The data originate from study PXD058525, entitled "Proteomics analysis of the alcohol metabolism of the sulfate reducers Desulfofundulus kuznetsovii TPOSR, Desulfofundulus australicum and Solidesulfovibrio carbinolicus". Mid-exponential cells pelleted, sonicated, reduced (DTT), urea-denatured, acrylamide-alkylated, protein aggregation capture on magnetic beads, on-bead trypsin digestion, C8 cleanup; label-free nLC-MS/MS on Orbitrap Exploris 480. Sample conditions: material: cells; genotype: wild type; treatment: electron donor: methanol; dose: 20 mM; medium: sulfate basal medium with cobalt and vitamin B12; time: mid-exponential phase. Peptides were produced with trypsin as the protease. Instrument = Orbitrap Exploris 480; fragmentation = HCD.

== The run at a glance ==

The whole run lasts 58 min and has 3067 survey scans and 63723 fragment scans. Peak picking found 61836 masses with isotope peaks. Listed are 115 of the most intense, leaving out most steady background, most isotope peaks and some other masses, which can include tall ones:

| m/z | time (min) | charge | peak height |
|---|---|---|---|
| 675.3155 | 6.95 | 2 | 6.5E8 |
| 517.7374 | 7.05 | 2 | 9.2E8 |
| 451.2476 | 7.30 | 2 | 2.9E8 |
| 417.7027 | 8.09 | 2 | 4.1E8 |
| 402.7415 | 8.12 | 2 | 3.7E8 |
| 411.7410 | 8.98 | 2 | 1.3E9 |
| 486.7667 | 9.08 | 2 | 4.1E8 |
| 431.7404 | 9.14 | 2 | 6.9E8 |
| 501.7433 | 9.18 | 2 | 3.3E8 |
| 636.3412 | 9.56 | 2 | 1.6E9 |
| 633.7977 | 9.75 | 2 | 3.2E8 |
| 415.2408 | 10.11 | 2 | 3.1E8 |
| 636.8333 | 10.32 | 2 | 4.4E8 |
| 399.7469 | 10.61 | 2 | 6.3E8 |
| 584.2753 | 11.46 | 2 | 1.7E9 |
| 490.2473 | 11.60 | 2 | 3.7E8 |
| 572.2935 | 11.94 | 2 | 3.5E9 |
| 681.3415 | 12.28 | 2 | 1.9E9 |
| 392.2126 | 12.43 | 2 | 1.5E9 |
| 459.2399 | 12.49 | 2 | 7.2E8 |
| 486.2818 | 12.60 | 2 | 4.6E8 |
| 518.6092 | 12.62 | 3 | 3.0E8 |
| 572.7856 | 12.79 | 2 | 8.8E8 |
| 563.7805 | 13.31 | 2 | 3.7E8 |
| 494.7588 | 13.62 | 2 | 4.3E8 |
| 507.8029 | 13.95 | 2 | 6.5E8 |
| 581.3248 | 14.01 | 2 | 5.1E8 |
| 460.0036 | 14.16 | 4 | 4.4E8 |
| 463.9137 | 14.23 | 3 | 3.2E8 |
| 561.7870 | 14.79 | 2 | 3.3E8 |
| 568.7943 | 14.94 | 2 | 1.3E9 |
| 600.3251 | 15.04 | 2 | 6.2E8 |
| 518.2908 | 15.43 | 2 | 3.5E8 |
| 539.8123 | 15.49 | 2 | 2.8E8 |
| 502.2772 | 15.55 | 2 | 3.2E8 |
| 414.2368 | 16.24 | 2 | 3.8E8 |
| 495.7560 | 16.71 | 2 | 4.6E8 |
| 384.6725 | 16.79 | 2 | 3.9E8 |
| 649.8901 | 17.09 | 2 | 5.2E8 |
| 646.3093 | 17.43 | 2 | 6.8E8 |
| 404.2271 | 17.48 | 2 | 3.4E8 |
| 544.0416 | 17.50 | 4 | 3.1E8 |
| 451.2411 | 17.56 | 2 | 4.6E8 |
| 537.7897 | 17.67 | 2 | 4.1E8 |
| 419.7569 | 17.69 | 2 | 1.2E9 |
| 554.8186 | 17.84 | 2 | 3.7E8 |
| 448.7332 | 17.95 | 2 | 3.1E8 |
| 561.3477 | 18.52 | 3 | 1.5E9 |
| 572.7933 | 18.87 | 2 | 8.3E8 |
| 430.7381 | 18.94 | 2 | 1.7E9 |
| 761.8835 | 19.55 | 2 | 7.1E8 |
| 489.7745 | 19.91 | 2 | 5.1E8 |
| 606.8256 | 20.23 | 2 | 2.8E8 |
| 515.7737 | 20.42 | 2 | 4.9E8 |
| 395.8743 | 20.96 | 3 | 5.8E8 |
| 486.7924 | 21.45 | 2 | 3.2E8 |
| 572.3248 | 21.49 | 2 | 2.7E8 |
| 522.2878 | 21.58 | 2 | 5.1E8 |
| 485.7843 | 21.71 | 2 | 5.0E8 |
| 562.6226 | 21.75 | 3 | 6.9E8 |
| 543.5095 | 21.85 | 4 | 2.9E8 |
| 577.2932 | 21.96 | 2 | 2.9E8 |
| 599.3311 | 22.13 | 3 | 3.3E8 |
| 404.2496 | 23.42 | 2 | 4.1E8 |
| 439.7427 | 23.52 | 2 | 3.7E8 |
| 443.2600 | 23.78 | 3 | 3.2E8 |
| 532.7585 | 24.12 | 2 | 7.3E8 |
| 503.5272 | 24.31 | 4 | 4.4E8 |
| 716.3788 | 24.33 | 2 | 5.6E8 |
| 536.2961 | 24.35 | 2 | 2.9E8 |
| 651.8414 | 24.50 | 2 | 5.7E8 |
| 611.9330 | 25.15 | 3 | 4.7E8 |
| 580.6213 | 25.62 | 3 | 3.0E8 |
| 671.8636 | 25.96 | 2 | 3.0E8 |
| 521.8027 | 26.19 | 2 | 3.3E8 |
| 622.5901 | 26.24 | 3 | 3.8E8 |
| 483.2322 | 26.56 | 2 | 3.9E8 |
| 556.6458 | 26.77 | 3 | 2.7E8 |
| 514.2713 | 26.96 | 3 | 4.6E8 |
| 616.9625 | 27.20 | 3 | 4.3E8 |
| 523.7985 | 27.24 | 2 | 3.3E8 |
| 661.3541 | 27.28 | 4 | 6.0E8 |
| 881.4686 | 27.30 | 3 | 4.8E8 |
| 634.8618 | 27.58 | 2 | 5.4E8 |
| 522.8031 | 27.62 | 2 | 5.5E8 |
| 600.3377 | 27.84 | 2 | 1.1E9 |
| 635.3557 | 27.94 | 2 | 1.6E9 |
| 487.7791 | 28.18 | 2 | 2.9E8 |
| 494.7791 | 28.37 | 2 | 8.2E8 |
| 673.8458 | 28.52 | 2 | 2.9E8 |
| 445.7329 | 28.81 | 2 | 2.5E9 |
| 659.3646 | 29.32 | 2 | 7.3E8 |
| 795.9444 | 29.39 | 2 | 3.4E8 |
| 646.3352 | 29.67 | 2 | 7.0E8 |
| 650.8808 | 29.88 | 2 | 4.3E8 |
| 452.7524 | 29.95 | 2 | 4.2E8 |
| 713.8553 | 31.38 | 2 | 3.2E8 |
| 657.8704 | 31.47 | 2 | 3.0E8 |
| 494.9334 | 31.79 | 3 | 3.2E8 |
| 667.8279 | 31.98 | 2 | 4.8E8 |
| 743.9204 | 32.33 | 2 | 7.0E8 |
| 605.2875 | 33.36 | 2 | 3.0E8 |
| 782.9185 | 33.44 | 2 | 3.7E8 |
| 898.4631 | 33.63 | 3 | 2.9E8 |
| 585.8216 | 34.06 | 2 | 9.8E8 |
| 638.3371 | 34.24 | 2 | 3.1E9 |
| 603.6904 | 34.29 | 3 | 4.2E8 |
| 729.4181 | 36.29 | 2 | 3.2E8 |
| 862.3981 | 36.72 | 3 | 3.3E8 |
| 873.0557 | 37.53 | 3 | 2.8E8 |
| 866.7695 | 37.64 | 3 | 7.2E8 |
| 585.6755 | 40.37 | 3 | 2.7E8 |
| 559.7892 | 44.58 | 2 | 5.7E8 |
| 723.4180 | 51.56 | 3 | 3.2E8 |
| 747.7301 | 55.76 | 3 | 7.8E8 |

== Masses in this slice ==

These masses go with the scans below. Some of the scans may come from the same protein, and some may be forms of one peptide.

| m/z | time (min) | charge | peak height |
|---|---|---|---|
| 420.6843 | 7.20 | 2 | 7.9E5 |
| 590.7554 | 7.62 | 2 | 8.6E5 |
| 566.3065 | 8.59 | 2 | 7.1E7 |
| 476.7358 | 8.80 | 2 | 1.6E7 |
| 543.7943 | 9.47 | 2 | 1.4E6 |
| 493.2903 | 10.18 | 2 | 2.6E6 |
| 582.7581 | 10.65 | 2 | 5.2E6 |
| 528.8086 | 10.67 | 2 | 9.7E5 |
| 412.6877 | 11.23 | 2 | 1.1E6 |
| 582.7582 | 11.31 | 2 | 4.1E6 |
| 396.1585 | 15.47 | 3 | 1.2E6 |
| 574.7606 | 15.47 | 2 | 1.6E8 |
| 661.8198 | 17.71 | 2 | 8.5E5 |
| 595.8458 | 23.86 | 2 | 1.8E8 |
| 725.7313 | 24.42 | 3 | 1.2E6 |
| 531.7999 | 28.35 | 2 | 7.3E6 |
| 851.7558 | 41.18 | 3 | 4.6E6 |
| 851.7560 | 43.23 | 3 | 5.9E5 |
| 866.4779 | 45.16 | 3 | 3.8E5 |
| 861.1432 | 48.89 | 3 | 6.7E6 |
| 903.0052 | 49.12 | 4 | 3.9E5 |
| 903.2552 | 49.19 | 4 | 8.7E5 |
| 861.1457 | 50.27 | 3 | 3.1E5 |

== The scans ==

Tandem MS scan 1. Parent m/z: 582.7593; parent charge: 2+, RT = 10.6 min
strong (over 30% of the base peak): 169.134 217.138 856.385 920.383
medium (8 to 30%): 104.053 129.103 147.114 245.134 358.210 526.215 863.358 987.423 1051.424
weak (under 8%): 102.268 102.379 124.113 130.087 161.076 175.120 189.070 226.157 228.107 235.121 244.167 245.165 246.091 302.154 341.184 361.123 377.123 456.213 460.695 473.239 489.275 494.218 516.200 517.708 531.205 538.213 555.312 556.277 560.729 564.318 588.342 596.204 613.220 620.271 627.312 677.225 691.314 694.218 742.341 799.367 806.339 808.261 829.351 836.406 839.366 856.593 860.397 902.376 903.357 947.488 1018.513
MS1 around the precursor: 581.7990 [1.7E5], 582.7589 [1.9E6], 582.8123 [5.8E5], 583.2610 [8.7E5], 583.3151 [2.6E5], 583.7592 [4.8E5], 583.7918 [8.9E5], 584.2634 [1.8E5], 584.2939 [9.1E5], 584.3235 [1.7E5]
ID: IMGGDAM[Oxidation]DNPK (confidence 99%)
From: Branched-chain amino acid ABC transporter substrate-binding protein (C3Y92_17500, A0A4P6HNV8, Solidesulfovibrio carbinolicus)
Assignments:
m/z 104.05: Imm-M
m/z 129.10: y1-H2O+
m/z 130.09: y1-NH3+
m/z 147.11: y1+
m/z 161.08: internal MG-CO
m/z 189.07: internal MG
m/z 217.14: a2+
m/z 226.16: y2-H2O+
m/z 244.17: y2+
m/z 245.13: b2+
m/z 246.09: internal MGG
m/z 302.15: b3+
m/z 341.18: y3-NH3+
m/z 358.21: y3+
m/z 456.21: y4-NH3+
m/z 460.70: y9++
m/z 473.24: y4+
m/z 494.22: y10-CH4SO++
m/z 517.71: y10-NH3++
m/z 526.22: y10++
m/z 556.28: y5-CH4SO+
m/z 620.27: y5+
m/z 627.31: y6-CH4SO+
m/z 691.31: y6+
m/z 742.34: y7-CH4SO+
m/z 799.37: y8-CH4SO+
m/z 806.34: y7+
m/z 856.39: y9-CH4SO+
m/z 863.36: y8+
m/z 902.38: y9-H2O+
m/z 903.36: y9-NH3+
m/z 920.38: y9+
m/z 987.42: y10-CH4SO+
m/z 1051.42: y10+

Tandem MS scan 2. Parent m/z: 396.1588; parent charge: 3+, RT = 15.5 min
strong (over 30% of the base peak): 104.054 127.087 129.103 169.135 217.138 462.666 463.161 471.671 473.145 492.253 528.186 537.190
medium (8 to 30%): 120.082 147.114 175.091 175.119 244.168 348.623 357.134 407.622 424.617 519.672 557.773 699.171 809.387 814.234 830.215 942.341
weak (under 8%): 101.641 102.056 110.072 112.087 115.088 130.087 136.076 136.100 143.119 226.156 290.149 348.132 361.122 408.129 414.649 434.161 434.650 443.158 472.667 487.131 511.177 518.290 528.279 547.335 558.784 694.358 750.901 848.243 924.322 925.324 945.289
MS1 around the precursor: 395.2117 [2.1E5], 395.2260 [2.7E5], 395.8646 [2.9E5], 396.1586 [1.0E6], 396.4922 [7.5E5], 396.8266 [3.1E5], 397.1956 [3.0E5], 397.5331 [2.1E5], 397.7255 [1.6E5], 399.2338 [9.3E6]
Against scan 1, the neutral mass is about 21.95 Da heavier. The peaks in common include scan 1's y1+ and y2+. Moved by the same mass, divided by the ion's charge: that scan's y9+ to 942.34, y9++ to 471.67, y10++ to 537.19.
ID: IMGGDAMDNPK + a calcium ion in place of two protons (+37.947 Da) (site open) (confidence 90%)
From: Branched-chain amino acid ABC transporter substrate-binding protein (C3Y92_17500, A0A4P6HNV8, Solidesulfovibrio carbinolicus)
Assignments:
m/z 104.05: Imm-M
m/z 129.10: y1-H2O+
m/z 130.09: y1-NH3+
m/z 147.11: y1+
m/z 217.14: a2+
m/z 226.16: y2-H2O+
m/z 244.17: y2+
m/z 348.13: y6-H2O++
m/z 348.62: y6-NH3++
m/z 357.13: y6++
m/z 361.12: internal MGGD
m/z 414.65: y7++
m/z 434.65: y8-NH3++
m/z 443.16: y8++
m/z 462.67: y9-H2O++
m/z 463.16: y9-NH3++
m/z 471.67: y9++
m/z 511.18: y4+
m/z 528.19: y10-H2O++
m/z 537.19: y10++
m/z 924.32: y9-H2O+
m/z 925.32: y9-H2O+ M+1
m/z 942.34: y9+

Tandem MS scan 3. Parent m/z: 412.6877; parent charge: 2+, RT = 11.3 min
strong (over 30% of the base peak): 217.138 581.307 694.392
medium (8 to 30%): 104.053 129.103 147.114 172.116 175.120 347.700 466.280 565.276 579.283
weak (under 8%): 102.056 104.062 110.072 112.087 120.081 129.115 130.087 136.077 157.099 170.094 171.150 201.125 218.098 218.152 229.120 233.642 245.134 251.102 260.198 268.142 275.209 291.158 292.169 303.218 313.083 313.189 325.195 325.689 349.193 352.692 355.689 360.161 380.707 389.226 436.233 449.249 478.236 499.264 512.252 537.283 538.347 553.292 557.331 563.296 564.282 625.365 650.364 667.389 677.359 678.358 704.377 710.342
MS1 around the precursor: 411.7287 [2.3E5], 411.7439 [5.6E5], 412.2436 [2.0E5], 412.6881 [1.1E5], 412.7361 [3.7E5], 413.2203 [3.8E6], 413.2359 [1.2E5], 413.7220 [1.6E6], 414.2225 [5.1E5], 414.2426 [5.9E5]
ID: NMTEMAK (confidence 90%)
From: Branched-chain amino acid ABC transporter substrate-binding protein (C3Y92_17500, A0A4P6HNV8, Solidesulfovibrio carbinolicus)
Assignments:
m/z 102.06: Imm-E
m/z 104.05: Imm-M
m/z 129.10: y1-H2O+
m/z 130.09: y1-NH3+
m/z 147.11: y1+
m/z 201.13: y2-NH3+
m/z 218.10: a2+
m/z 218.15: y2+
m/z 349.19: y3+
m/z 478.24: y4+
m/z 579.28: y5+

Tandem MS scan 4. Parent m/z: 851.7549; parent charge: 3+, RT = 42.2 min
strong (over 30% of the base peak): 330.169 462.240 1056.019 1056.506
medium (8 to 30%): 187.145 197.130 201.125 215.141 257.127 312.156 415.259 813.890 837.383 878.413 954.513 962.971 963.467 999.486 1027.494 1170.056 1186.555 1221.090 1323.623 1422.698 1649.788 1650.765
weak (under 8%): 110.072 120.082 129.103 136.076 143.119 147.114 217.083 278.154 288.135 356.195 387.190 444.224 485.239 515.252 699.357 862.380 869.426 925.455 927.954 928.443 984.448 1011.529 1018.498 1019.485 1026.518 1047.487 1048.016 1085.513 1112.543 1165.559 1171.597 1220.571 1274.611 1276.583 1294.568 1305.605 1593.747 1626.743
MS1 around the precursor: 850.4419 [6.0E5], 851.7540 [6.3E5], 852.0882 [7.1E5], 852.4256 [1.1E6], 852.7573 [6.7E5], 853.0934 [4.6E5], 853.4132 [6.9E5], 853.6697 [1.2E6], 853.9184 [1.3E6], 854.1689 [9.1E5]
ID: ITDIGGAAVEGFVHTTFPYDPSMK (confidence 99%)
From: Branched-chain amino acid ABC transporter substrate-binding protein (C3Y92_17500, A0A4P6HNV8, Solidesulfovibrio carbinolicus)
Assignments:
m/z 110.07: Imm-H
m/z 120.08: Imm-F
m/z 129.10: y1-H2O+
m/z 136.08: Imm-Y
m/z 147.11: y1+
m/z 187.15: a2+
m/z 197.13: b2-H2O+
m/z 215.14: b2+
m/z 217.08: internal TD
m/z 257.13: internal GGAA
m/z 278.15: y2+
m/z 312.16: b3-H2O+
m/z 330.17: b3+
m/z 387.19: internal TDIG
m/z 444.22: y4-H2O+
m/z 462.24: y4+
m/z 699.36: b8+
m/z 813.89: y14++
m/z 837.38: y7+
m/z 878.41: y15++
m/z 927.95: y16++
m/z 963.47: y17++
m/z 984.45: y8+
m/z 1018.50: y19-H2O++
m/z 1027.49: y19++
m/z 1047.49: y20-NH3++
m/z 1056.02: y20++
m/z 1085.51: y9+
m/z 1112.54: y21++
m/z 1170.06: y22++
m/z 1186.56: y10+
m/z 1220.57: y23++
m/z 1305.61: y11-H2O+
m/z 1323.62: y11+
m/z 1422.70: y12+
m/z 1626.74: y14+

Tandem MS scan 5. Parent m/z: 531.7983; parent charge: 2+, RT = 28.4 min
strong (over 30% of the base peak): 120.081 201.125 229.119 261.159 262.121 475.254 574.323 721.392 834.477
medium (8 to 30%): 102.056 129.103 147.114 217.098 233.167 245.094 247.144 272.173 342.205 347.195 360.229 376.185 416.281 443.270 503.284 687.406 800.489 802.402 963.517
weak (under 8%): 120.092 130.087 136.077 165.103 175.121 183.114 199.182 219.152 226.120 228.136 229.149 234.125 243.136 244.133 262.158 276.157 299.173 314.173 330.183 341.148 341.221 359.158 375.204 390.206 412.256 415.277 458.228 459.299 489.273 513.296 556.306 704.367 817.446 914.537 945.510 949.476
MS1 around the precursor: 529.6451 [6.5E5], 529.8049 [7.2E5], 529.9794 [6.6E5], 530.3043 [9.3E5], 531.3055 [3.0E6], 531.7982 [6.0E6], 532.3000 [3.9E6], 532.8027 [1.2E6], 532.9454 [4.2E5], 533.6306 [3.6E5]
ID: VELFVVDNK (confidence 99%)
From: Branched-chain amino acid ABC transporter substrate-binding protein (C3Y92_17500, A0A4P6HNV8, Solidesulfovibrio carbinolicus)
Assignments:
m/z 102.06: Imm-E
m/z 120.08: Imm-F
m/z 129.10: y1-H2O+
m/z 130.09: y1-NH3+
m/z 147.11: y1+
m/z 201.13: a2+
m/z 219.15: internal FV-CO
m/z 229.12: b2+
m/z 243.14: internal EL
m/z 244.13: y2-NH3+
m/z 247.14: internal FV
m/z 261.16: y2+
m/z 314.17: internal VVD
m/z 342.21: b3+
m/z 359.16: y3-NH3+
m/z 360.23: internal LFV
m/z 376.19: y3+
m/z 390.21: internal ELF
m/z 458.23: y4-NH3+
m/z 459.30: internal LFVV
m/z 475.25: y4+
m/z 489.27: b4+
m/z 574.32: y5+
m/z 687.41: b6+
m/z 704.37: y6-NH3+
m/z 721.39: y6+
m/z 817.45: y7-NH3+
m/z 834.48: y7+
m/z 945.51: y8-H2O+
m/z 963.52: y8+

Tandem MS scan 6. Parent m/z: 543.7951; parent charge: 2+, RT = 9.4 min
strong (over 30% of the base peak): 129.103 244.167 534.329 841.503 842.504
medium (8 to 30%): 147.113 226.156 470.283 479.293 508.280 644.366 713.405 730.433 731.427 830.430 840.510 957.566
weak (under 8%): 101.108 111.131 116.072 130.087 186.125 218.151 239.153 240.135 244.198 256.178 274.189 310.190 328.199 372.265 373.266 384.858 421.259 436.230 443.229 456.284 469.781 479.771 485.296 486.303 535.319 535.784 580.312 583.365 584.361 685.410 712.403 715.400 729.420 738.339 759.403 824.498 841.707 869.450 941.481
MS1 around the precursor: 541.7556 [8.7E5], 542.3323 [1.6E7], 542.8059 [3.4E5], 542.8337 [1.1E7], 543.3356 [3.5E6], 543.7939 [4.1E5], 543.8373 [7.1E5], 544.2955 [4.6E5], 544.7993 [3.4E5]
ID: AGKADPESIAK (confidence 99%)
From: Branched-chain amino acid ABC transporter substrate-binding protein (C3Y92_17500, A0A4P6HNV8, Solidesulfovibrio carbinolicus)
Assignments:
m/z 101.11: Imm-K
m/z 129.10: y1-H2O+
m/z 130.09: y1-NH3+
m/z 147.11: y1+
m/z 218.15: y2+
m/z 239.15: b3-H2O+
m/z 240.14: b3-NH3+
m/z 310.19: b4-H2O+
m/z 328.20: b4+
m/z 443.23: b5+
m/z 479.77: y9++
m/z 508.28: y10++
m/z 644.37: y6+
m/z 738.34: b8-H2O+
m/z 759.40: y7+
m/z 830.43: y8+
m/z 869.45: b9+
m/z 941.48: y9-NH3+

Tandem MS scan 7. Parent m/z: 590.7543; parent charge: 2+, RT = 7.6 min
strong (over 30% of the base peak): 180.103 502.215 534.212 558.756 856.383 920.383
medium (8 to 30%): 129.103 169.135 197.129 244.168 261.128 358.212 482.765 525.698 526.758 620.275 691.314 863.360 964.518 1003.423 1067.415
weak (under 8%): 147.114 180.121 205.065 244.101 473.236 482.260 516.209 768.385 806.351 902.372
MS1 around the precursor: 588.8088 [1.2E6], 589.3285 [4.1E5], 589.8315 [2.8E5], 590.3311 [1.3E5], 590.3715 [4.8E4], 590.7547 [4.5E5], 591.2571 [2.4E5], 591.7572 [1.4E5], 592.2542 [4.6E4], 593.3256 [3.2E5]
Compared with scan 1, this peptide measures about 15.99 Da heavier. The peaks in common include that scan's y2+, y3+, y4+, y5+, y6+, y7+, y8+ and y9+. Moved by the same mass, divided by the ion's charge: that scan's b2+ to 261.13, y10+ to 1067.42, y10++ to 534.21.
ID: IM[Oxidation]GGDAM[Oxidation]DNPK (confidence 99%)
From: Branched-chain amino acid ABC transporter substrate-binding protein (C3Y92_17500, A0A4P6HNV8, Solidesulfovibrio carbinolicus)
Assignments:
m/z 129.10: y1-H2O+
m/z 147.11: y1+
m/z 197.13: b2-CH4SO+
m/z 205.07: internal M[Oxidation]G
m/z 244.17: y2+
m/z 261.13: b2+
m/z 358.21: y3+
m/z 473.24: y4+
m/z 502.22: y10-CH4SO++
m/z 525.70: y10-NH3++
m/z 534.21: y10++
m/z 558.76: precursor-CH4SO++
m/z 620.28: y5+
m/z 691.31: y6+
m/z 806.35: y7+
m/z 856.38: y9-CH4SO+
m/z 863.36: y8+
m/z 902.37: y9-H2O+
m/z 920.38: y9+
m/z 1003.42: y10-CH4SO+
m/z 1067.42: y10+

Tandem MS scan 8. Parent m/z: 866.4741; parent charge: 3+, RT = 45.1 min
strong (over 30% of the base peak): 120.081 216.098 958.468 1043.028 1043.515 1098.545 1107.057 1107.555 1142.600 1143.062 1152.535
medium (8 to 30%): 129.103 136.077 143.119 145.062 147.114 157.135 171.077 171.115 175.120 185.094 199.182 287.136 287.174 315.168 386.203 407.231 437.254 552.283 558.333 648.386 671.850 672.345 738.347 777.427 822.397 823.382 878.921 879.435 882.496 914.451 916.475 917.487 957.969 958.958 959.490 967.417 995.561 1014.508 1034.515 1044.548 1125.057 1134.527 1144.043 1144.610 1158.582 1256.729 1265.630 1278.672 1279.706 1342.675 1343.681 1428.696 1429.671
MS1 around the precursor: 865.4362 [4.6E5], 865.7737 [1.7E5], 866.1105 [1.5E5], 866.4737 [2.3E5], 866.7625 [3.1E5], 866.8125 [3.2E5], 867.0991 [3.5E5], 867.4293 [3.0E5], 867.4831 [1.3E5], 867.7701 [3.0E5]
ID: IISEKPDVLFIPSYFAEGAIIM[Oxidation]K (confidence 90%)
From: Branched-chain amino acid ABC transporter substrate-binding protein (C3Y92_17500, A0A4P6HNV8, Solidesulfovibrio carbinolicus)
Assignments:
m/z 120.08: Imm-F
m/z 129.10: y1-H2O+
m/z 136.08: Imm-Y
m/z 147.11: y1+
m/z 199.18: a2+
m/z 407.23: y3+
m/z 648.39: y6+
m/z 671.85: y12++
m/z 777.43: y7+
m/z 882.50: b8+
m/z 995.56: b9+
m/z 1142.60: y20++
m/z 1158.58: y10+
m/z 1278.67: y12-CH4SO+
m/z 1342.68: y12+
m/z 1343.68: y12+ M+1
Probable co-eluting peptide: SGAVAQGLSAINTYLGKNDADDYVR [z=3] - b2+ 145.06, y1+ 175.12, b3+ 216.10, b4+ 315.17, b5+ 386.20, y3+ 437.25, y4+ 552.28, y6+ 738.35, y8+ 967.42, y10+ 1152.54

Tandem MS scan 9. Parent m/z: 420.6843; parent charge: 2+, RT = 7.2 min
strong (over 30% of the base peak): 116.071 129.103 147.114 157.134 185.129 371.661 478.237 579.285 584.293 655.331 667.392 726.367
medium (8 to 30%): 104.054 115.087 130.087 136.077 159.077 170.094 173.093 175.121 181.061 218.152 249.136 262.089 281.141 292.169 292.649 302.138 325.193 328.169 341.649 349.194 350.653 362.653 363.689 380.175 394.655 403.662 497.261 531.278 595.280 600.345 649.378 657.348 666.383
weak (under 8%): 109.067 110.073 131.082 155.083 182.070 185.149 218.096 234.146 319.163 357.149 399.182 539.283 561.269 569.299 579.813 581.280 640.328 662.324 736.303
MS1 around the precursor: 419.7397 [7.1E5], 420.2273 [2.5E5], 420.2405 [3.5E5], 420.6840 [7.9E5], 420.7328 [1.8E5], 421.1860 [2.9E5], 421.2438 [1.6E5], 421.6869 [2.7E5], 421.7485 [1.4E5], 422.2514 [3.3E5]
Compared with scan 3, this peptide measures about 15.99 Da heavier. The peaks in common include that scan's y1+, y2+, y3+, y4+ and y5+.
ID: NM[Oxidation]TEMAK (confidence 90%)
From: Branched-chain amino acid ABC transporter substrate-binding protein (C3Y92_17500, A0A4P6HNV8, Solidesulfovibrio carbinolicus)
Assignments:
m/z 104.05: Imm-M
m/z 129.10: y1-H2O+
m/z 130.09: y1-NH3+
m/z 147.11: y1+
m/z 218.15: y2+
m/z 262.09: b2+
m/z 281.14: y5-H2O++
m/z 349.19: y3+
m/z 478.24: y4+
m/z 561.27: y5-H2O+
m/z 579.29: y5+
m/z 662.32: y6-CH4SO+

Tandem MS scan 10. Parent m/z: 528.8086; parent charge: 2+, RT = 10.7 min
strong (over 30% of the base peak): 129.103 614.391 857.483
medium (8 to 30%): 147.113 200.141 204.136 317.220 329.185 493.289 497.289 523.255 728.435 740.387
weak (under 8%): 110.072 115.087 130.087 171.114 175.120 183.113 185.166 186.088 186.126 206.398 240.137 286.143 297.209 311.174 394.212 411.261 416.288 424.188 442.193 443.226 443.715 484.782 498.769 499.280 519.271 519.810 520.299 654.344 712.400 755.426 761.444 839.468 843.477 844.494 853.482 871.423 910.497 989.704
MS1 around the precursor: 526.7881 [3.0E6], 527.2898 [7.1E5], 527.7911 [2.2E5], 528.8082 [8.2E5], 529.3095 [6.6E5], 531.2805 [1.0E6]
ID: AKENPTVLGK (confidence 99%)
From: Branched-chain amino acid ABC transporter substrate-binding protein (C3Y92_17500, A0A4P6HNV8, Solidesulfovibrio carbinolicus)
Assignments:
m/z 129.10: y1-H2O+
m/z 130.09: y1-NH3+
m/z 147.11: y1+
m/z 171.11: internal LG
m/z 183.11: b2-NH3+
m/z 186.13: y2-H2O+
m/z 200.14: b2+
m/z 204.14: y2+
m/z 311.17: b3-H2O+
m/z 317.22: y3+
m/z 329.19: b3+
m/z 411.26: internal PTVL
m/z 416.29: y4+
m/z 442.19: internal ENPT
m/z 443.23: b4+
m/z 484.78: y9-NH3++
m/z 493.29: y9++
m/z 519.81: precursor-H2O++
m/z 520.30: precursor-NH3++
m/z 523.26: b5-NH3+
m/z 614.39: y6+
m/z 712.40: a7+
m/z 728.44: y7+
m/z 740.39: b7+
m/z 839.47: y8-H2O+
m/z 853.48: b8+
m/z 857.48: y8+
m/z 910.50: b9+

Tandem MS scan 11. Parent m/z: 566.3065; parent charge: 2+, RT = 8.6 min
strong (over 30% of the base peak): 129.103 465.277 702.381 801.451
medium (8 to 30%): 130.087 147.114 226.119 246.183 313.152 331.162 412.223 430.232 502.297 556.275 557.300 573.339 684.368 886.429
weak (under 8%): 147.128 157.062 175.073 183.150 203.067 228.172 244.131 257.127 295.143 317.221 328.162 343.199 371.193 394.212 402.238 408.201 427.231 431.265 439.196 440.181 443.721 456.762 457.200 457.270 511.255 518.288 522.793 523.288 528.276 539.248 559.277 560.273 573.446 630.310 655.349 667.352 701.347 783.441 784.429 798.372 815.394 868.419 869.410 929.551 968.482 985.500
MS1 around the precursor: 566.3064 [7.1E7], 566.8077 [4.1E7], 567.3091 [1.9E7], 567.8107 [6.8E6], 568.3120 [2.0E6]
ID: SDKVEAANAVK (confidence 99%)
From: Branched-chain amino acid ABC transporter substrate-binding protein (C3Y92_17500, A0A4P6HNV8, Solidesulfovibrio carbinolicus)
Assignments:
m/z 129.10: y1-H2O+
m/z 130.09: y1-NH3+
m/z 147.11: y1+
m/z 175.07: a2+
m/z 203.07: b2+
m/z 228.17: y2-H2O+
m/z 244.13: internal DK
m/z 246.18: y2+
m/z 257.13: internal AAN
m/z 313.15: b3-H2O+
m/z 317.22: y3+
m/z 328.16: internal AANA
m/z 331.16: b3+
m/z 343.20: internal DKV
m/z 371.19: internal VEAA
m/z 402.24: a4+
m/z 408.20: b8++
m/z 412.22: b4-H2O+
m/z 430.23: b4+
m/z 431.27: y4+
m/z 443.72: b9++
m/z 456.76: y9-NH3++
m/z 465.28: y9++
m/z 502.30: y5+
m/z 522.79: y10++
m/z 557.30: precursor-H2O++
m/z 559.28: b5+
m/z 573.34: y6+
m/z 630.31: b6+
m/z 684.37: y7-H2O+
m/z 701.35: b7+
m/z 702.38: y7+
m/z 783.44: y8-H2O+
m/z 784.43: y8-NH3+
m/z 798.37: b8-NH3+
m/z 801.45: y8+
m/z 815.39: b8+
m/z 868.42: b9-H2O+
m/z 869.41: b9-NH3+
m/z 886.43: b9+
m/z 929.55: y9+
m/z 968.48: b10-NH3+
m/z 985.50: b10+

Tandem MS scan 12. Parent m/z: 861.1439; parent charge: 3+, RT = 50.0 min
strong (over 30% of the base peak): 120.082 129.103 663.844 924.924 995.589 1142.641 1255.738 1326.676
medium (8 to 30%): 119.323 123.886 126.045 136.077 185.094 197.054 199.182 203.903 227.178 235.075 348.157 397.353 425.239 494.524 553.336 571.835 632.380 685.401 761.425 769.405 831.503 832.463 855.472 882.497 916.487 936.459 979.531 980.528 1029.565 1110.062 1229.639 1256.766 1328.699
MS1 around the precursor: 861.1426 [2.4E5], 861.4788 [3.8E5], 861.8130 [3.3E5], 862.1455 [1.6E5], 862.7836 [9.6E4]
Against scan 8, the neutral mass is about 15.99 Da lighter. The peaks in common include scan 8's b8+. Shifted by that mass, divided by the ion's charge: scan 8's y6+ to 632.38, y7+ to 761.43, y12+ to 1326.68, y12++ to 663.84.
ID: IISEKPDVLFIPSYFAEGAIIMK (confidence 90%)
From: Branched-chain amino acid ABC transporter substrate-binding protein (C3Y92_17500, A0A4P6HNV8, Solidesulfovibrio carbinolicus)
Assignments:
m/z 120.08: Imm-F
m/z 129.10: y1-H2O+
m/z 136.08: Imm-Y
m/z 185.09: internal PS
m/z 199.18: a2+
m/z 227.18: b2+
m/z 348.16: internal PSY
m/z 425.24: b4-H2O+
m/z 553.34: b5-H2O+
m/z 571.84: b10++
m/z 632.38: y6+
m/z 663.84: y12++
m/z 761.43: y7+
m/z 832.46: y8+
m/z 855.47: precursor-NH3+++
m/z 882.50: b8+
m/z 979.53: y9+
m/z 995.59: b9+
m/z 1142.64: b10+
m/z 1229.64: y11+
m/z 1255.74: b11+
m/z 1326.68: y12+

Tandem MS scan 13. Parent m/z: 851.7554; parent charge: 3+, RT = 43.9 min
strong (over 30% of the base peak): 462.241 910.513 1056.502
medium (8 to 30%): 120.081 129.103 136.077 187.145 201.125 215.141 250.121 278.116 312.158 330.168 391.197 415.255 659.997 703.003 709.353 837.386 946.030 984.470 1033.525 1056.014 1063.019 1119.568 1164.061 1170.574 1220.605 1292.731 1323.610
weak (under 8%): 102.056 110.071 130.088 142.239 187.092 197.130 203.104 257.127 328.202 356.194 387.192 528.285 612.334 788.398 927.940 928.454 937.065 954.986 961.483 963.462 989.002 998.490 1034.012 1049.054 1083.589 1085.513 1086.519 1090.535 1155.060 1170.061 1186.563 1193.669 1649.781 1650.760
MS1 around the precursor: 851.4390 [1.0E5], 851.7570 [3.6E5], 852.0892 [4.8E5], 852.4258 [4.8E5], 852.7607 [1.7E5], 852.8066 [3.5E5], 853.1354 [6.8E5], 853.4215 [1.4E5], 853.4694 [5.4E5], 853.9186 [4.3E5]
The same precursor as scan 4, but 2 min later. Recurring here: scan 4's y8+, y9+, y10+, y11+, y16++, y17++, y20++ and y22++.
ID: ITDIGGAAVEGFVHTTFPYDPSMK (confidence 90%)
From: Branched-chain amino acid ABC transporter substrate-binding protein (C3Y92_17500, A0A4P6HNV8, Solidesulfovibrio carbinolicus)
Assignments:
m/z 102.06: Imm-E
m/z 110.07: Imm-H
m/z 120.08: Imm-F
m/z 129.10: y1-H2O+
m/z 130.09: y1-NH3+
m/z 136.08: Imm-Y
m/z 187.15: a2+
m/z 197.13: b2-H2O+
m/z 215.14: b2+
m/z 257.13: internal GGAA
m/z 312.16: b3-H2O+
m/z 330.17: b3+
m/z 387.19: internal TDIG
m/z 462.24: y4+
m/z 837.39: y7+
m/z 927.94: y16++
m/z 963.46: y17++
m/z 984.47: y8+
m/z 989.00: b19++
m/z 1056.01: y20++
m/z 1085.51: y9+
m/z 1086.52: y9+ M+1
m/z 1170.06: y22++
m/z 1186.56: y10+
m/z 1323.61: y11+

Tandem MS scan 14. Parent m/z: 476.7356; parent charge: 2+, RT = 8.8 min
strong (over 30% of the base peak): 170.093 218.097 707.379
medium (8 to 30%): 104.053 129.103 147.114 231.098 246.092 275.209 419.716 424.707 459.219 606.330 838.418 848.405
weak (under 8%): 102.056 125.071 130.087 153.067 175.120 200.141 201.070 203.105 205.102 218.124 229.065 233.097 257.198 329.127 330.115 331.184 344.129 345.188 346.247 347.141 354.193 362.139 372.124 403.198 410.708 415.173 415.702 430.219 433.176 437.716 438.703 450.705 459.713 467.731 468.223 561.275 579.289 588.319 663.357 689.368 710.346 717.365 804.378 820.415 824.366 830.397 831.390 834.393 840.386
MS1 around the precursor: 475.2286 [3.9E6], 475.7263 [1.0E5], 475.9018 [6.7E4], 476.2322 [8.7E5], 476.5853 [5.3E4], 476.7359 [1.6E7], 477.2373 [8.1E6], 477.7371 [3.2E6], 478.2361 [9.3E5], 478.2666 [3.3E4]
Compared with scan 3, the neutral mass is about 128.10 Da heavier. Shared peaks include that scan's y1+. Moved by the same mass: scan 3's y2+ to 346.25 (y3+ here), y4+ to 606.33 (y5+ here), y5+ to 707.38 (y6+ here).
ID: NMTEMAKK (confidence 99%)
From: Branched-chain amino acid ABC transporter substrate-binding protein (C3Y92_17500, A0A4P6HNV8, Solidesulfovibrio carbinolicus)
Assignments:
m/z 102.06: Imm-E
m/z 104.05: Imm-M
m/z 129.10: y1-H2O+
m/z 130.09: y1-NH3+
m/z 147.11: y1+
m/z 200.14: internal AK
m/z 203.11: internal TE-CO
m/z 205.10: internal MT-CO
m/z 218.10: a2+
m/z 229.07: b2-NH3+
m/z 231.10: internal TE
m/z 233.10: internal MT
m/z 246.09: b2+
m/z 257.20: y2-H2O+
m/z 275.21: y2+
m/z 329.13: b3-H2O+
m/z 330.12: b3-NH3+
m/z 331.18: internal MAK
m/z 344.13: internal MTE-H2O
m/z 345.19: y6-H2O++
m/z 346.25: y3+
m/z 347.14: b3+
m/z 354.19: y6++
m/z 362.14: internal MTE
m/z 410.71: y7-H2O++
m/z 419.72: y7++
m/z 433.18: internal TEMA
m/z 467.73: precursor-H2O++
m/z 468.22: precursor-NH3++
m/z 588.32: y5-H2O+
m/z 606.33: y5+
m/z 689.37: y6-H2O+
m/z 707.38: y6+
m/z 820.42: y7-H2O+
m/z 838.42: y7+

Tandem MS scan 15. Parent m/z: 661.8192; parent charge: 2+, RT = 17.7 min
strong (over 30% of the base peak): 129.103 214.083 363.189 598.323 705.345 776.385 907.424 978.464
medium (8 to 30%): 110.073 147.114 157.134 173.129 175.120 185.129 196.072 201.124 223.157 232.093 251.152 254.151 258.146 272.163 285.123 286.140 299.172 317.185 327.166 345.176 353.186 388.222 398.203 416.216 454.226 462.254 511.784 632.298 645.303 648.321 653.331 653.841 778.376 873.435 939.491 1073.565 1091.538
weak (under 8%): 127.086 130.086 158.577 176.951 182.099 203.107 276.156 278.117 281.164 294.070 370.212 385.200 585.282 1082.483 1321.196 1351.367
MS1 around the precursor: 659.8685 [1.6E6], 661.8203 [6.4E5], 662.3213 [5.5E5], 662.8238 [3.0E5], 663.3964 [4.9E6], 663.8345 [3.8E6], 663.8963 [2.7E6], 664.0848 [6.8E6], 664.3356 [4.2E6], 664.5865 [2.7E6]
ID: GSSLAMAGGEVSEK (confidence 99%)
From: Branched-chain amino acid ABC transporter substrate-binding protein (C3Y92_17500, A0A4P6HNV8, Solidesulfovibrio carbinolicus)
Assignments:
m/z 129.10: y1-H2O+
m/z 130.09: y1-NH3+
m/z 147.11: y1+
m/z 157.13: internal LA-CO
m/z 173.13: internal SL-CO
m/z 185.13: internal LA
m/z 201.12: internal SL
m/z 214.08: b3-H2O+
m/z 232.09: b3+
m/z 254.15: internal SLA-H2O
m/z 258.15: y2-H2O+
m/z 272.16: internal SLA
m/z 276.16: y2+
m/z 286.14: internal GEV
m/z 317.19: a4+
m/z 327.17: b4-H2O+
m/z 345.18: b4+
m/z 363.19: y3+
m/z 388.22: a5+
m/z 398.20: b5-H2O+
m/z 416.22: b5+
m/z 462.25: y4+
m/z 648.32: y6+
m/z 705.35: y7+
m/z 776.39: y8+
m/z 907.42: y9+
m/z 978.46: y10+
m/z 1091.54: y11+

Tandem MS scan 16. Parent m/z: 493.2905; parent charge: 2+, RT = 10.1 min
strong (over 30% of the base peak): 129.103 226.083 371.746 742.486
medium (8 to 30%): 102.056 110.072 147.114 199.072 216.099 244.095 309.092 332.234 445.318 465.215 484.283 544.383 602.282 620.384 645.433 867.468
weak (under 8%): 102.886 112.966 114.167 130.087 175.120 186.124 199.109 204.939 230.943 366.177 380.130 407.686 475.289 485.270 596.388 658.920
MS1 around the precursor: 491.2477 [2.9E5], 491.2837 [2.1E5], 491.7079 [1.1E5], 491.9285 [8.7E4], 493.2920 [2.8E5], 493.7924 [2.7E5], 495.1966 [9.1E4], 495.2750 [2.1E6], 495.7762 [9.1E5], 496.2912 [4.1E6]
ID: ENPTVLGKK (confidence 99%)
From: Branched-chain amino acid ABC transporter substrate-binding protein (C3Y92_17500, A0A4P6HNV8, Solidesulfovibrio carbinolicus)
Assignments:
m/z 102.06: a1+
m/z 129.10: y1-H2O+
m/z 130.09: y1-NH3+
m/z 147.11: y1+
m/z 186.12: internal GK
m/z 199.11: internal PT
m/z 216.10: a2+
m/z 226.08: b2-H2O+
m/z 244.10: b2+
m/z 332.23: y3+
m/z 371.75: y7++
m/z 445.32: y4+
m/z 484.28: precursor-H2O++
m/z 544.38: y5+
m/z 645.43: y6+
m/z 742.49: y7+

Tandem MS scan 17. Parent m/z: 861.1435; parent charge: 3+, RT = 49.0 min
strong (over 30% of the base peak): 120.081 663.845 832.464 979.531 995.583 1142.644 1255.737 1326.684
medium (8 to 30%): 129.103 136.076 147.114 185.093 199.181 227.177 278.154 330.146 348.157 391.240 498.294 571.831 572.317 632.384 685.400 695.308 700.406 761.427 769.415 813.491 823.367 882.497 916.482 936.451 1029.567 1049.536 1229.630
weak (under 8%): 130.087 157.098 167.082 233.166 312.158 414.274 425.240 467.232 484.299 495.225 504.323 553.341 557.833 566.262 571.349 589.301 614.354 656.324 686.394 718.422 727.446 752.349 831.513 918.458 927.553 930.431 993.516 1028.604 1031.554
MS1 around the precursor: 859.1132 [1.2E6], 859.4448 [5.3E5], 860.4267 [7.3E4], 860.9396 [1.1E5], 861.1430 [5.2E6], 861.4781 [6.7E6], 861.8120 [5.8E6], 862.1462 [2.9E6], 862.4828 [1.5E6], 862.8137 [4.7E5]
The same precursor as scan 12. The peaks in common include that scan's b11+, y6+, y7+, y8+, y9+, y11+, y12+ and y12++.
ID: IISEKPDVLFIPSYFAEGAIIMK (confidence 99%)
From: Branched-chain amino acid ABC transporter substrate-binding protein (C3Y92_17500, A0A4P6HNV8, Solidesulfovibrio carbinolicus)
Assignments:
m/z 120.08: Imm-F
m/z 129.10: y1-H2O+
m/z 130.09: y1-NH3+
m/z 136.08: Imm-Y
m/z 147.11: y1+
m/z 157.10: internal PS-CO
m/z 167.08: internal PS-H2O
m/z 185.09: internal PS
m/z 199.18: a2+
m/z 227.18: b2+
m/z 278.15: y2+
m/z 312.16: internal PDV
m/z 330.15: internal PSY-H2O
m/z 348.16: internal PSY
m/z 391.24: y3+
m/z 425.24: b4-H2O+
m/z 495.23: internal PSYF
m/z 498.29: b9++
m/z 504.32: y4+
m/z 553.34: b5-H2O+
m/z 566.26: internal PSYFA
m/z 571.35: b5+
m/z 571.83: b10++
m/z 632.38: y6+
m/z 663.85: y12++
m/z 685.40: internal PDVLFI
m/z 695.31: internal PSYFAE
m/z 761.43: y7+
m/z 832.46: y8+
m/z 882.50: b8+
m/z 979.53: y9+
m/z 995.58: b9+
m/z 1142.64: b10+
m/z 1229.63: y11+
m/z 1255.74: b11+
m/z 1326.68: y12+

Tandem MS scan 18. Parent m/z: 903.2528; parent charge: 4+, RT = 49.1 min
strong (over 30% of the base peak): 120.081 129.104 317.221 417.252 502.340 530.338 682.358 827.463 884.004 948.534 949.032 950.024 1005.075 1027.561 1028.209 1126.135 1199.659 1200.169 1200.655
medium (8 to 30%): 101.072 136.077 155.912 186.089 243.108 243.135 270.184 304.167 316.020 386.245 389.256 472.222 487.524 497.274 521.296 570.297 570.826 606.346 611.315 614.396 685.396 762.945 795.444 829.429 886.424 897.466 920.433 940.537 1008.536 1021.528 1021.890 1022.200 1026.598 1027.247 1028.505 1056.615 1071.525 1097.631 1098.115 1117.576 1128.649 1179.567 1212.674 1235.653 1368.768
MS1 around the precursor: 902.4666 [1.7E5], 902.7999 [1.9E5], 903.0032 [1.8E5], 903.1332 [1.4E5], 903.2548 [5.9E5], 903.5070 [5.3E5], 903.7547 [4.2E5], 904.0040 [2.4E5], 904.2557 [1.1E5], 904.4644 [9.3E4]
ID: IGVFLPLTGQNAFGGQLELEGVQLAAKENPTVLGK via the M+1 peak (confidence 85%)
From: Branched-chain amino acid ABC transporter substrate-binding protein (C3Y92_17500, A0A4P6HNV8, Solidesulfovibrio carbinolicus)
Assignments:
m/z 101.07: Imm-Q
m/z 120.08: Imm-F
m/z 129.10: y1-H2O+
m/z 243.11: internal GGQ
m/z 270.18: b3+
m/z 304.17: internal GVF
m/z 317.22: y3+
m/z 389.26: a4+
m/z 417.25: b4+
m/z 497.27: internal PLTGQ
m/z 502.34: a5+
m/z 530.34: b5+
m/z 614.40: y6+
m/z 762.95: y15++
m/z 827.46: y16++
m/z 884.00: y17++
m/z 948.53: y18++
m/z 949.03: y18++ M+1
m/z 1005.08: y19++
m/z 1026.60: b10+
m/z 1056.62: y10+
m/z 1126.14: y22++
m/z 1199.66: y23++
m/z 1200.17: y23++ M+1

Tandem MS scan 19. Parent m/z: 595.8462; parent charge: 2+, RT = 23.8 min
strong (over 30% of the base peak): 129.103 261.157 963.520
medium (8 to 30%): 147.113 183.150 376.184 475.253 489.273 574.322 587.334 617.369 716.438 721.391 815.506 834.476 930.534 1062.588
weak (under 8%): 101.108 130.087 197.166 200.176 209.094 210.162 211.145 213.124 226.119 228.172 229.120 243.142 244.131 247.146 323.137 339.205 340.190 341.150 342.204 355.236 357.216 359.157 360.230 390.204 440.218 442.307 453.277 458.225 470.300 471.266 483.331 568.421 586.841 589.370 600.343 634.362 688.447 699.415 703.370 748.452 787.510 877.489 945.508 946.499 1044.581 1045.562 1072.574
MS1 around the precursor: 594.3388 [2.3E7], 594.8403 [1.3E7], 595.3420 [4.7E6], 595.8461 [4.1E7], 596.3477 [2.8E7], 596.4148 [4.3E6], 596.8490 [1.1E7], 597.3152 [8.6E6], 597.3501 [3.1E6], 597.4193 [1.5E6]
Compared with scan 5, the neutral mass is about 128.10 Da heavier. Shared peaks include that scan's y1+, y2+, y3+, y4+, y5+, y6+, y7+ and y8+. Moved by the same mass: scan 5's b2+ to 357.22 (b3+ here), b3+ to 470.30 (b4+ here), b4+ to 617.37 (b5+ here), b6+ to 815.51 (b7+ here).
ID: KVELFVVDNK (confidence 99%)
From: Branched-chain amino acid ABC transporter substrate-binding protein (C3Y92_17500, A0A4P6HNV8, Solidesulfovibrio carbinolicus)
Assignments:
m/z 101.11: a1+
m/z 129.10: y1-H2O+
m/z 130.09: y1-NH3+
m/z 147.11: y1+
m/z 200.18: a2+
m/z 210.16: b2-H2O+
m/z 211.15: b2-NH3+
m/z 228.17: b2+
m/z 229.12: internal VE
m/z 244.13: y2-NH3+
m/z 247.15: internal FV
m/z 261.16: y2+
m/z 339.21: b3-H2O+
m/z 340.19: b3-NH3+
m/z 342.20: internal VEL
m/z 357.22: b3+
m/z 359.16: y3-NH3+
m/z 360.23: internal LFV
m/z 376.18: y3+
m/z 390.20: internal ELF
m/z 442.31: a4+
m/z 453.28: b4-NH3+
m/z 458.23: y4-NH3+
m/z 470.30: b4+
m/z 475.25: y4+
m/z 489.27: internal VELF
m/z 574.32: y5+
m/z 586.84: precursor-H2O++
m/z 587.33: precursor-NH3++
m/z 589.37: a5+
m/z 600.34: b5-NH3+
m/z 617.37: b5+
m/z 688.45: a6+
m/z 699.42: b6-NH3+
m/z 716.44: b6+
m/z 721.39: y6+
m/z 787.51: a7+
m/z 815.51: b7+
m/z 834.48: y7+
m/z 930.53: b8+
m/z 945.51: y8-H2O+
m/z 946.50: y8-NH3+
m/z 963.52: y8+
m/z 1044.58: b9+
m/z 1045.56: y9-NH3+
m/z 1062.59: y9+

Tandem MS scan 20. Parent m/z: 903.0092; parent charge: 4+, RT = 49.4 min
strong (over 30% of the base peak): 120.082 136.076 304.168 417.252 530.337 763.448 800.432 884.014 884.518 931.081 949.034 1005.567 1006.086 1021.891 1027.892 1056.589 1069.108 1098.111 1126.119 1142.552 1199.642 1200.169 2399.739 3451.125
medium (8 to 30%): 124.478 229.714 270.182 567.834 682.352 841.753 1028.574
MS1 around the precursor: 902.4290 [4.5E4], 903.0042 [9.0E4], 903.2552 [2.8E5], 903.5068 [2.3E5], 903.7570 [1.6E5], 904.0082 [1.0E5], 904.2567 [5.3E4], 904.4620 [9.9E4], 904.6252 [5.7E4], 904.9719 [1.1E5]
ID: IGVFLPLTGQNAFGGQLELEGVQLAAKENPTVLGK (confidence 60%)
From: Branched-chain amino acid ABC transporter substrate-binding protein (C3Y92_17500, A0A4P6HNV8, Solidesulfovibrio carbinolicus), if the peptide is right
Assignments:
m/z 120.08: Imm-F
m/z 270.18: b3+
m/z 304.17: internal GVF
m/z 417.25: b4+
m/z 530.34: b5+
m/z 884.01: y17++
m/z 884.52: y17++ M+1
m/z 1056.59: y10+
m/z 1069.11: y20++
m/z 1126.12: y22++
m/z 1199.64: y23++

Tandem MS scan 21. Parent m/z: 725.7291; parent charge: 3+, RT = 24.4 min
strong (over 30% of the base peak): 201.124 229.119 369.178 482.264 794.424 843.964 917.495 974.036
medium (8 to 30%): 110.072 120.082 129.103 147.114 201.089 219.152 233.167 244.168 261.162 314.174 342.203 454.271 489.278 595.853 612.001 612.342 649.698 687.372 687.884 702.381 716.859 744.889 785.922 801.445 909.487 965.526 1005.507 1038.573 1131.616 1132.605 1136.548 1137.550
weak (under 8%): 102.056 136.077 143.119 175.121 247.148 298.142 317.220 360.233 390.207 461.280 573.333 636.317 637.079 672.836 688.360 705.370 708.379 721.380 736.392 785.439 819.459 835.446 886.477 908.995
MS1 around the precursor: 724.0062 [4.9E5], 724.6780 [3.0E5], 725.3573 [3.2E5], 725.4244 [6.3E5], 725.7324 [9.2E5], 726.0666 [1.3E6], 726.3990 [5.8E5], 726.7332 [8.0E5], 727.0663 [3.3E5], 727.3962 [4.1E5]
Relative to scan 11, the neutral mass is about 1043.57 Da heavier. Recurring here: that scan's y1+, y3+, y6+, y7+ and y8+.
ID: VELFVVDNKSDKVEAANAVK (confidence 99%)
From: Branched-chain amino acid ABC transporter substrate-binding protein (C3Y92_17500, A0A4P6HNV8, Solidesulfovibrio carbinolicus)
Assignments:
m/z 102.06: Imm-E
m/z 120.08: Imm-F
m/z 129.10: y1-H2O+
m/z 147.11: y1+
m/z 201.09: internal EA
m/z 201.12: a2+
m/z 219.15: internal FV-CO
m/z 229.12: b2+
m/z 233.17: internal LF-CO
m/z 247.15: internal FV
m/z 261.16: internal LF
m/z 314.17: internal VVD
m/z 317.22: y3+
m/z 342.20: b3+
m/z 360.23: internal LFV
m/z 390.21: internal ELF
m/z 461.28: a4+
m/z 489.28: b4+
m/z 573.33: y6+
m/z 612.00: y17+++
m/z 649.70: y18+++
m/z 687.37: y13++
m/z 702.38: y7+
m/z 744.89: y14++
m/z 785.92: y15-NH3++
m/z 794.42: y15++
m/z 801.45: y8+
m/z 835.45: y16-NH3++
m/z 843.96: y16++
m/z 909.00: y17-NH3++
m/z 917.50: y17++
m/z 965.53: y18-NH3++
m/z 974.04: y18++
m/z 1038.57: y19++
m/z 1131.62: b10+

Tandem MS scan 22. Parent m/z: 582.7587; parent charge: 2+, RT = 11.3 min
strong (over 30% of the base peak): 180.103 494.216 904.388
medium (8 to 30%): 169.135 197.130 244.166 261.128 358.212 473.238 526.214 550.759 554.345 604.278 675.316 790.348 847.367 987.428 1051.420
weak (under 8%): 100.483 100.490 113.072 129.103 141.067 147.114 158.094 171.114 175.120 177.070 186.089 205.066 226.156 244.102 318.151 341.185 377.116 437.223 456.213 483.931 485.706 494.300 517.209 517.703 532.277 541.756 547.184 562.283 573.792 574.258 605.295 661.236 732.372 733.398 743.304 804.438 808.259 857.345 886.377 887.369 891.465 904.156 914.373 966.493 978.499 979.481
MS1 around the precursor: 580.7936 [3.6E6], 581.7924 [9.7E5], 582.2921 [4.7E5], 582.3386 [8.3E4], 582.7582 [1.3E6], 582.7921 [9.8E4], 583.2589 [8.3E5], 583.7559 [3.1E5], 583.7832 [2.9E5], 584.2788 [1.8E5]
The same precursor as scan 1. A modification may sit on another residue here, which would move the fragments between the two sites. Recurring here: that scan's y1+, y2+, y3+, y4+, y10+ and y10++.
ID: IM[Oxidation]GGDAMDNPK (confidence 99%)
From: Branched-chain amino acid ABC transporter substrate-binding protein (C3Y92_17500, A0A4P6HNV8, Solidesulfovibrio carbinolicus)
Assignments:
m/z 129.10: y1-H2O+
m/z 147.11: y1+
m/z 177.07: internal M[Oxidation]G-CO
m/z 197.13: b2-CH4SO+
m/z 205.07: internal M[Oxidation]G
m/z 226.16: y2-H2O+
m/z 244.17: y2+
m/z 261.13: b2+
m/z 318.15: b3+
m/z 341.19: y3-NH3+
m/z 358.21: y3+
m/z 377.12: internal M[Oxidation]GGD
m/z 456.21: y4-NH3+
m/z 473.24: y4+
m/z 494.22: y10-CH4SO++
m/z 517.21: y10-H2O++
m/z 517.70: y10-NH3++
m/z 526.21: y10++
m/z 550.76: precursor-CH4SO++
m/z 604.28: y5+
m/z 675.32: y6+
m/z 743.30: b8-CH4SO+
m/z 790.35: y7+
m/z 847.37: y8+
m/z 857.35: b9-CH4SO+
m/z 886.38: y9-H2O+
m/z 887.37: y9-NH3+
m/z 904.39: y9+
m/z 987.43: y10-CH4SO+
m/z 1051.42: y10+

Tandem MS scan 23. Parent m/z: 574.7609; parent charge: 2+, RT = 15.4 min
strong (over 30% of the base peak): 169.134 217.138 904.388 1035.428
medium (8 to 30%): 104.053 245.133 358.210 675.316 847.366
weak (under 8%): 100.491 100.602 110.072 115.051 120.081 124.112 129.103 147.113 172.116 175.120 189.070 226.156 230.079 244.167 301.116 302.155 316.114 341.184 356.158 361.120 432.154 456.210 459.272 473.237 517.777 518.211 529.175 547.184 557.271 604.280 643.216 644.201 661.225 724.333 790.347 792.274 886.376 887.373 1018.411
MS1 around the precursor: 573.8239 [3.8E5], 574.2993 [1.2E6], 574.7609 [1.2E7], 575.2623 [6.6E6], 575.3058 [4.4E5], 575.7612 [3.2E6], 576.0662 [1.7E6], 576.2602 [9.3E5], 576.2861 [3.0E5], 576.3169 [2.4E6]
Compared with scan 22, the neutral mass is about 16.00 Da lighter. The peaks in common include that scan's y2+, y3+, y4+, y5+, y6+, y7+, y8+ and y9+. Moved by the same mass: that scan's b2+ to 245.13, b3+ to 302.16, y10+ to 1035.43.
ID: IMGGDAMDNPK (confidence 99%)
From: Branched-chain amino acid ABC transporter substrate-binding protein (C3Y92_17500, A0A4P6HNV8, Solidesulfovibrio carbinolicus)
Assignments:
m/z 104.05: Imm-M
m/z 115.05: internal GG
m/z 129.10: y1-H2O+
m/z 147.11: y1+
m/z 189.07: internal MG
m/z 217.14: a2+
m/z 226.16: y2-H2O+
m/z 230.08: internal DN
m/z 244.17: y2+
m/z 245.13: b2+
m/z 301.12: internal GGDA
m/z 302.16: b3+
m/z 341.18: y3-NH3+
m/z 358.21: y3+
m/z 361.12: internal MDN
m/z 432.15: internal AMDN
m/z 456.21: y4-NH3+
m/z 473.24: y4+
m/z 604.28: y5+
m/z 675.32: y6+
m/z 790.35: y7+
m/z 847.37: y8+
m/z 886.38: y9-H2O+
m/z 904.39: y9+
m/z 1018.41: y10-NH3+
m/z 1035.43: y10+

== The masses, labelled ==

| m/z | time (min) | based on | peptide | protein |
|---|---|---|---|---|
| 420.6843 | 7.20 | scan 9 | NM[Oxidation]TEMAK | Branched-chain amino acid ABC transporter substrate-binding protein (A0A4P6HNV8) |
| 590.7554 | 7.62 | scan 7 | IM[Oxidation]GGDAM[Oxidation]DNPK | Branched-chain amino acid ABC transporter substrate-binding protein (A0A4P6HNV8) |
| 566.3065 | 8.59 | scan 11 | SDKVEAANAVK | Branched-chain amino acid ABC transporter substrate-binding protein (A0A4P6HNV8) |
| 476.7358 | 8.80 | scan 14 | NMTEMAKK | Branched-chain amino acid ABC transporter substrate-binding protein (A0A4P6HNV8) |
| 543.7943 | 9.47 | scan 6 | AGKADPESIAK | Branched-chain amino acid ABC transporter substrate-binding protein (A0A4P6HNV8) |
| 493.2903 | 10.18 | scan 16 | ENPTVLGKK | Branched-chain amino acid ABC transporter substrate-binding protein (A0A4P6HNV8) |
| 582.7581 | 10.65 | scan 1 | IMGGDAM[Oxidation]DNPK | Branched-chain amino acid ABC transporter substrate-binding protein (A0A4P6HNV8) |
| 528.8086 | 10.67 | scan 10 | AKENPTVLGK | Branched-chain amino acid ABC transporter substrate-binding protein (A0A4P6HNV8) |
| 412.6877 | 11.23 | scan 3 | NMTEMAK | Branched-chain amino acid ABC transporter substrate-binding protein (A0A4P6HNV8) |
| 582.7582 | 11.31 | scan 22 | IM[Oxidation]GGDAMDNPK | Branched-chain amino acid ABC transporter substrate-binding protein (A0A4P6HNV8) |
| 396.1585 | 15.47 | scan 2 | IMGGDAMDNPK, carrying a calcium ion in place of two protons (+37.947 Da) at an undetermined site | Branched-chain amino acid ABC transporter substrate-binding protein (A0A4P6HNV8) |
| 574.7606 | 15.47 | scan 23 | IMGGDAMDNPK | Branched-chain amino acid ABC transporter substrate-binding protein (A0A4P6HNV8) |
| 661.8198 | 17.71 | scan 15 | GSSLAMAGGEVSEK | Branched-chain amino acid ABC transporter substrate-binding protein (A0A4P6HNV8) |
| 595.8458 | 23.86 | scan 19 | KVELFVVDNK | Branched-chain amino acid ABC transporter substrate-binding protein (A0A4P6HNV8) |
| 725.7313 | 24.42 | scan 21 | VELFVVDNKSDKVEAANAVK | Branched-chain amino acid ABC transporter substrate-binding protein (A0A4P6HNV8) |
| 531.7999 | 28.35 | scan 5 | VELFVVDNK | Branched-chain amino acid ABC transporter substrate-binding protein (A0A4P6HNV8) |
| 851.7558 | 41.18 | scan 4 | ITDIGGAAVEGFVHTTFPYDPSMK | Branched-chain amino acid ABC transporter substrate-binding protein (A0A4P6HNV8) |
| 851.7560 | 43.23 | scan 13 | ITDIGGAAVEGFVHTTFPYDPSMK | Branched-chain amino acid ABC transporter substrate-binding protein (A0A4P6HNV8) |
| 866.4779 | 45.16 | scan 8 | IISEKPDVLFIPSYFAEGAIIM[Oxidation]K | Branched-chain amino acid ABC transporter substrate-binding protein (A0A4P6HNV8) |
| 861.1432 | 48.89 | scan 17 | IISEKPDVLFIPSYFAEGAIIMK | Branched-chain amino acid ABC transporter substrate-binding protein (A0A4P6HNV8) |
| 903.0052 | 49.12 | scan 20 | IGVFLPLTGQNAFGGQLELEGVQLAAKENPTVLGK (uncertain) | Branched-chain amino acid ABC transporter substrate-binding protein (A0A4P6HNV8), if the peptide is right |
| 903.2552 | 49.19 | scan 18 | IGVFLPLTGQNAFGGQLELEGVQLAAKENPTVLGK via the M+1 peak | Branched-chain amino acid ABC transporter substrate-binding protein (A0A4P6HNV8) |
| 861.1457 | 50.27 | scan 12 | IISEKPDVLFIPSYFAEGAIIMK | Branched-chain amino acid ABC transporter substrate-binding protein (A0A4P6HNV8) |

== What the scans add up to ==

- Scans 1, 2, 3, 4, 5, 6, 7, 8, 9, 10, 11, 12, 13, 14, 15, 16, 17, 18, 19, 21, 22 and 23: 14 peptides of Branched-chain amino acid ABC transporter substrate-binding protein (C3Y92_17500, A0A4P6HNV8, Solidesulfovibrio carbinolicus). These scans cover residues 28-83, 99-112, 210-232, 243-285 and 320-330 of its 377 residues. Scan 20 may belong here too.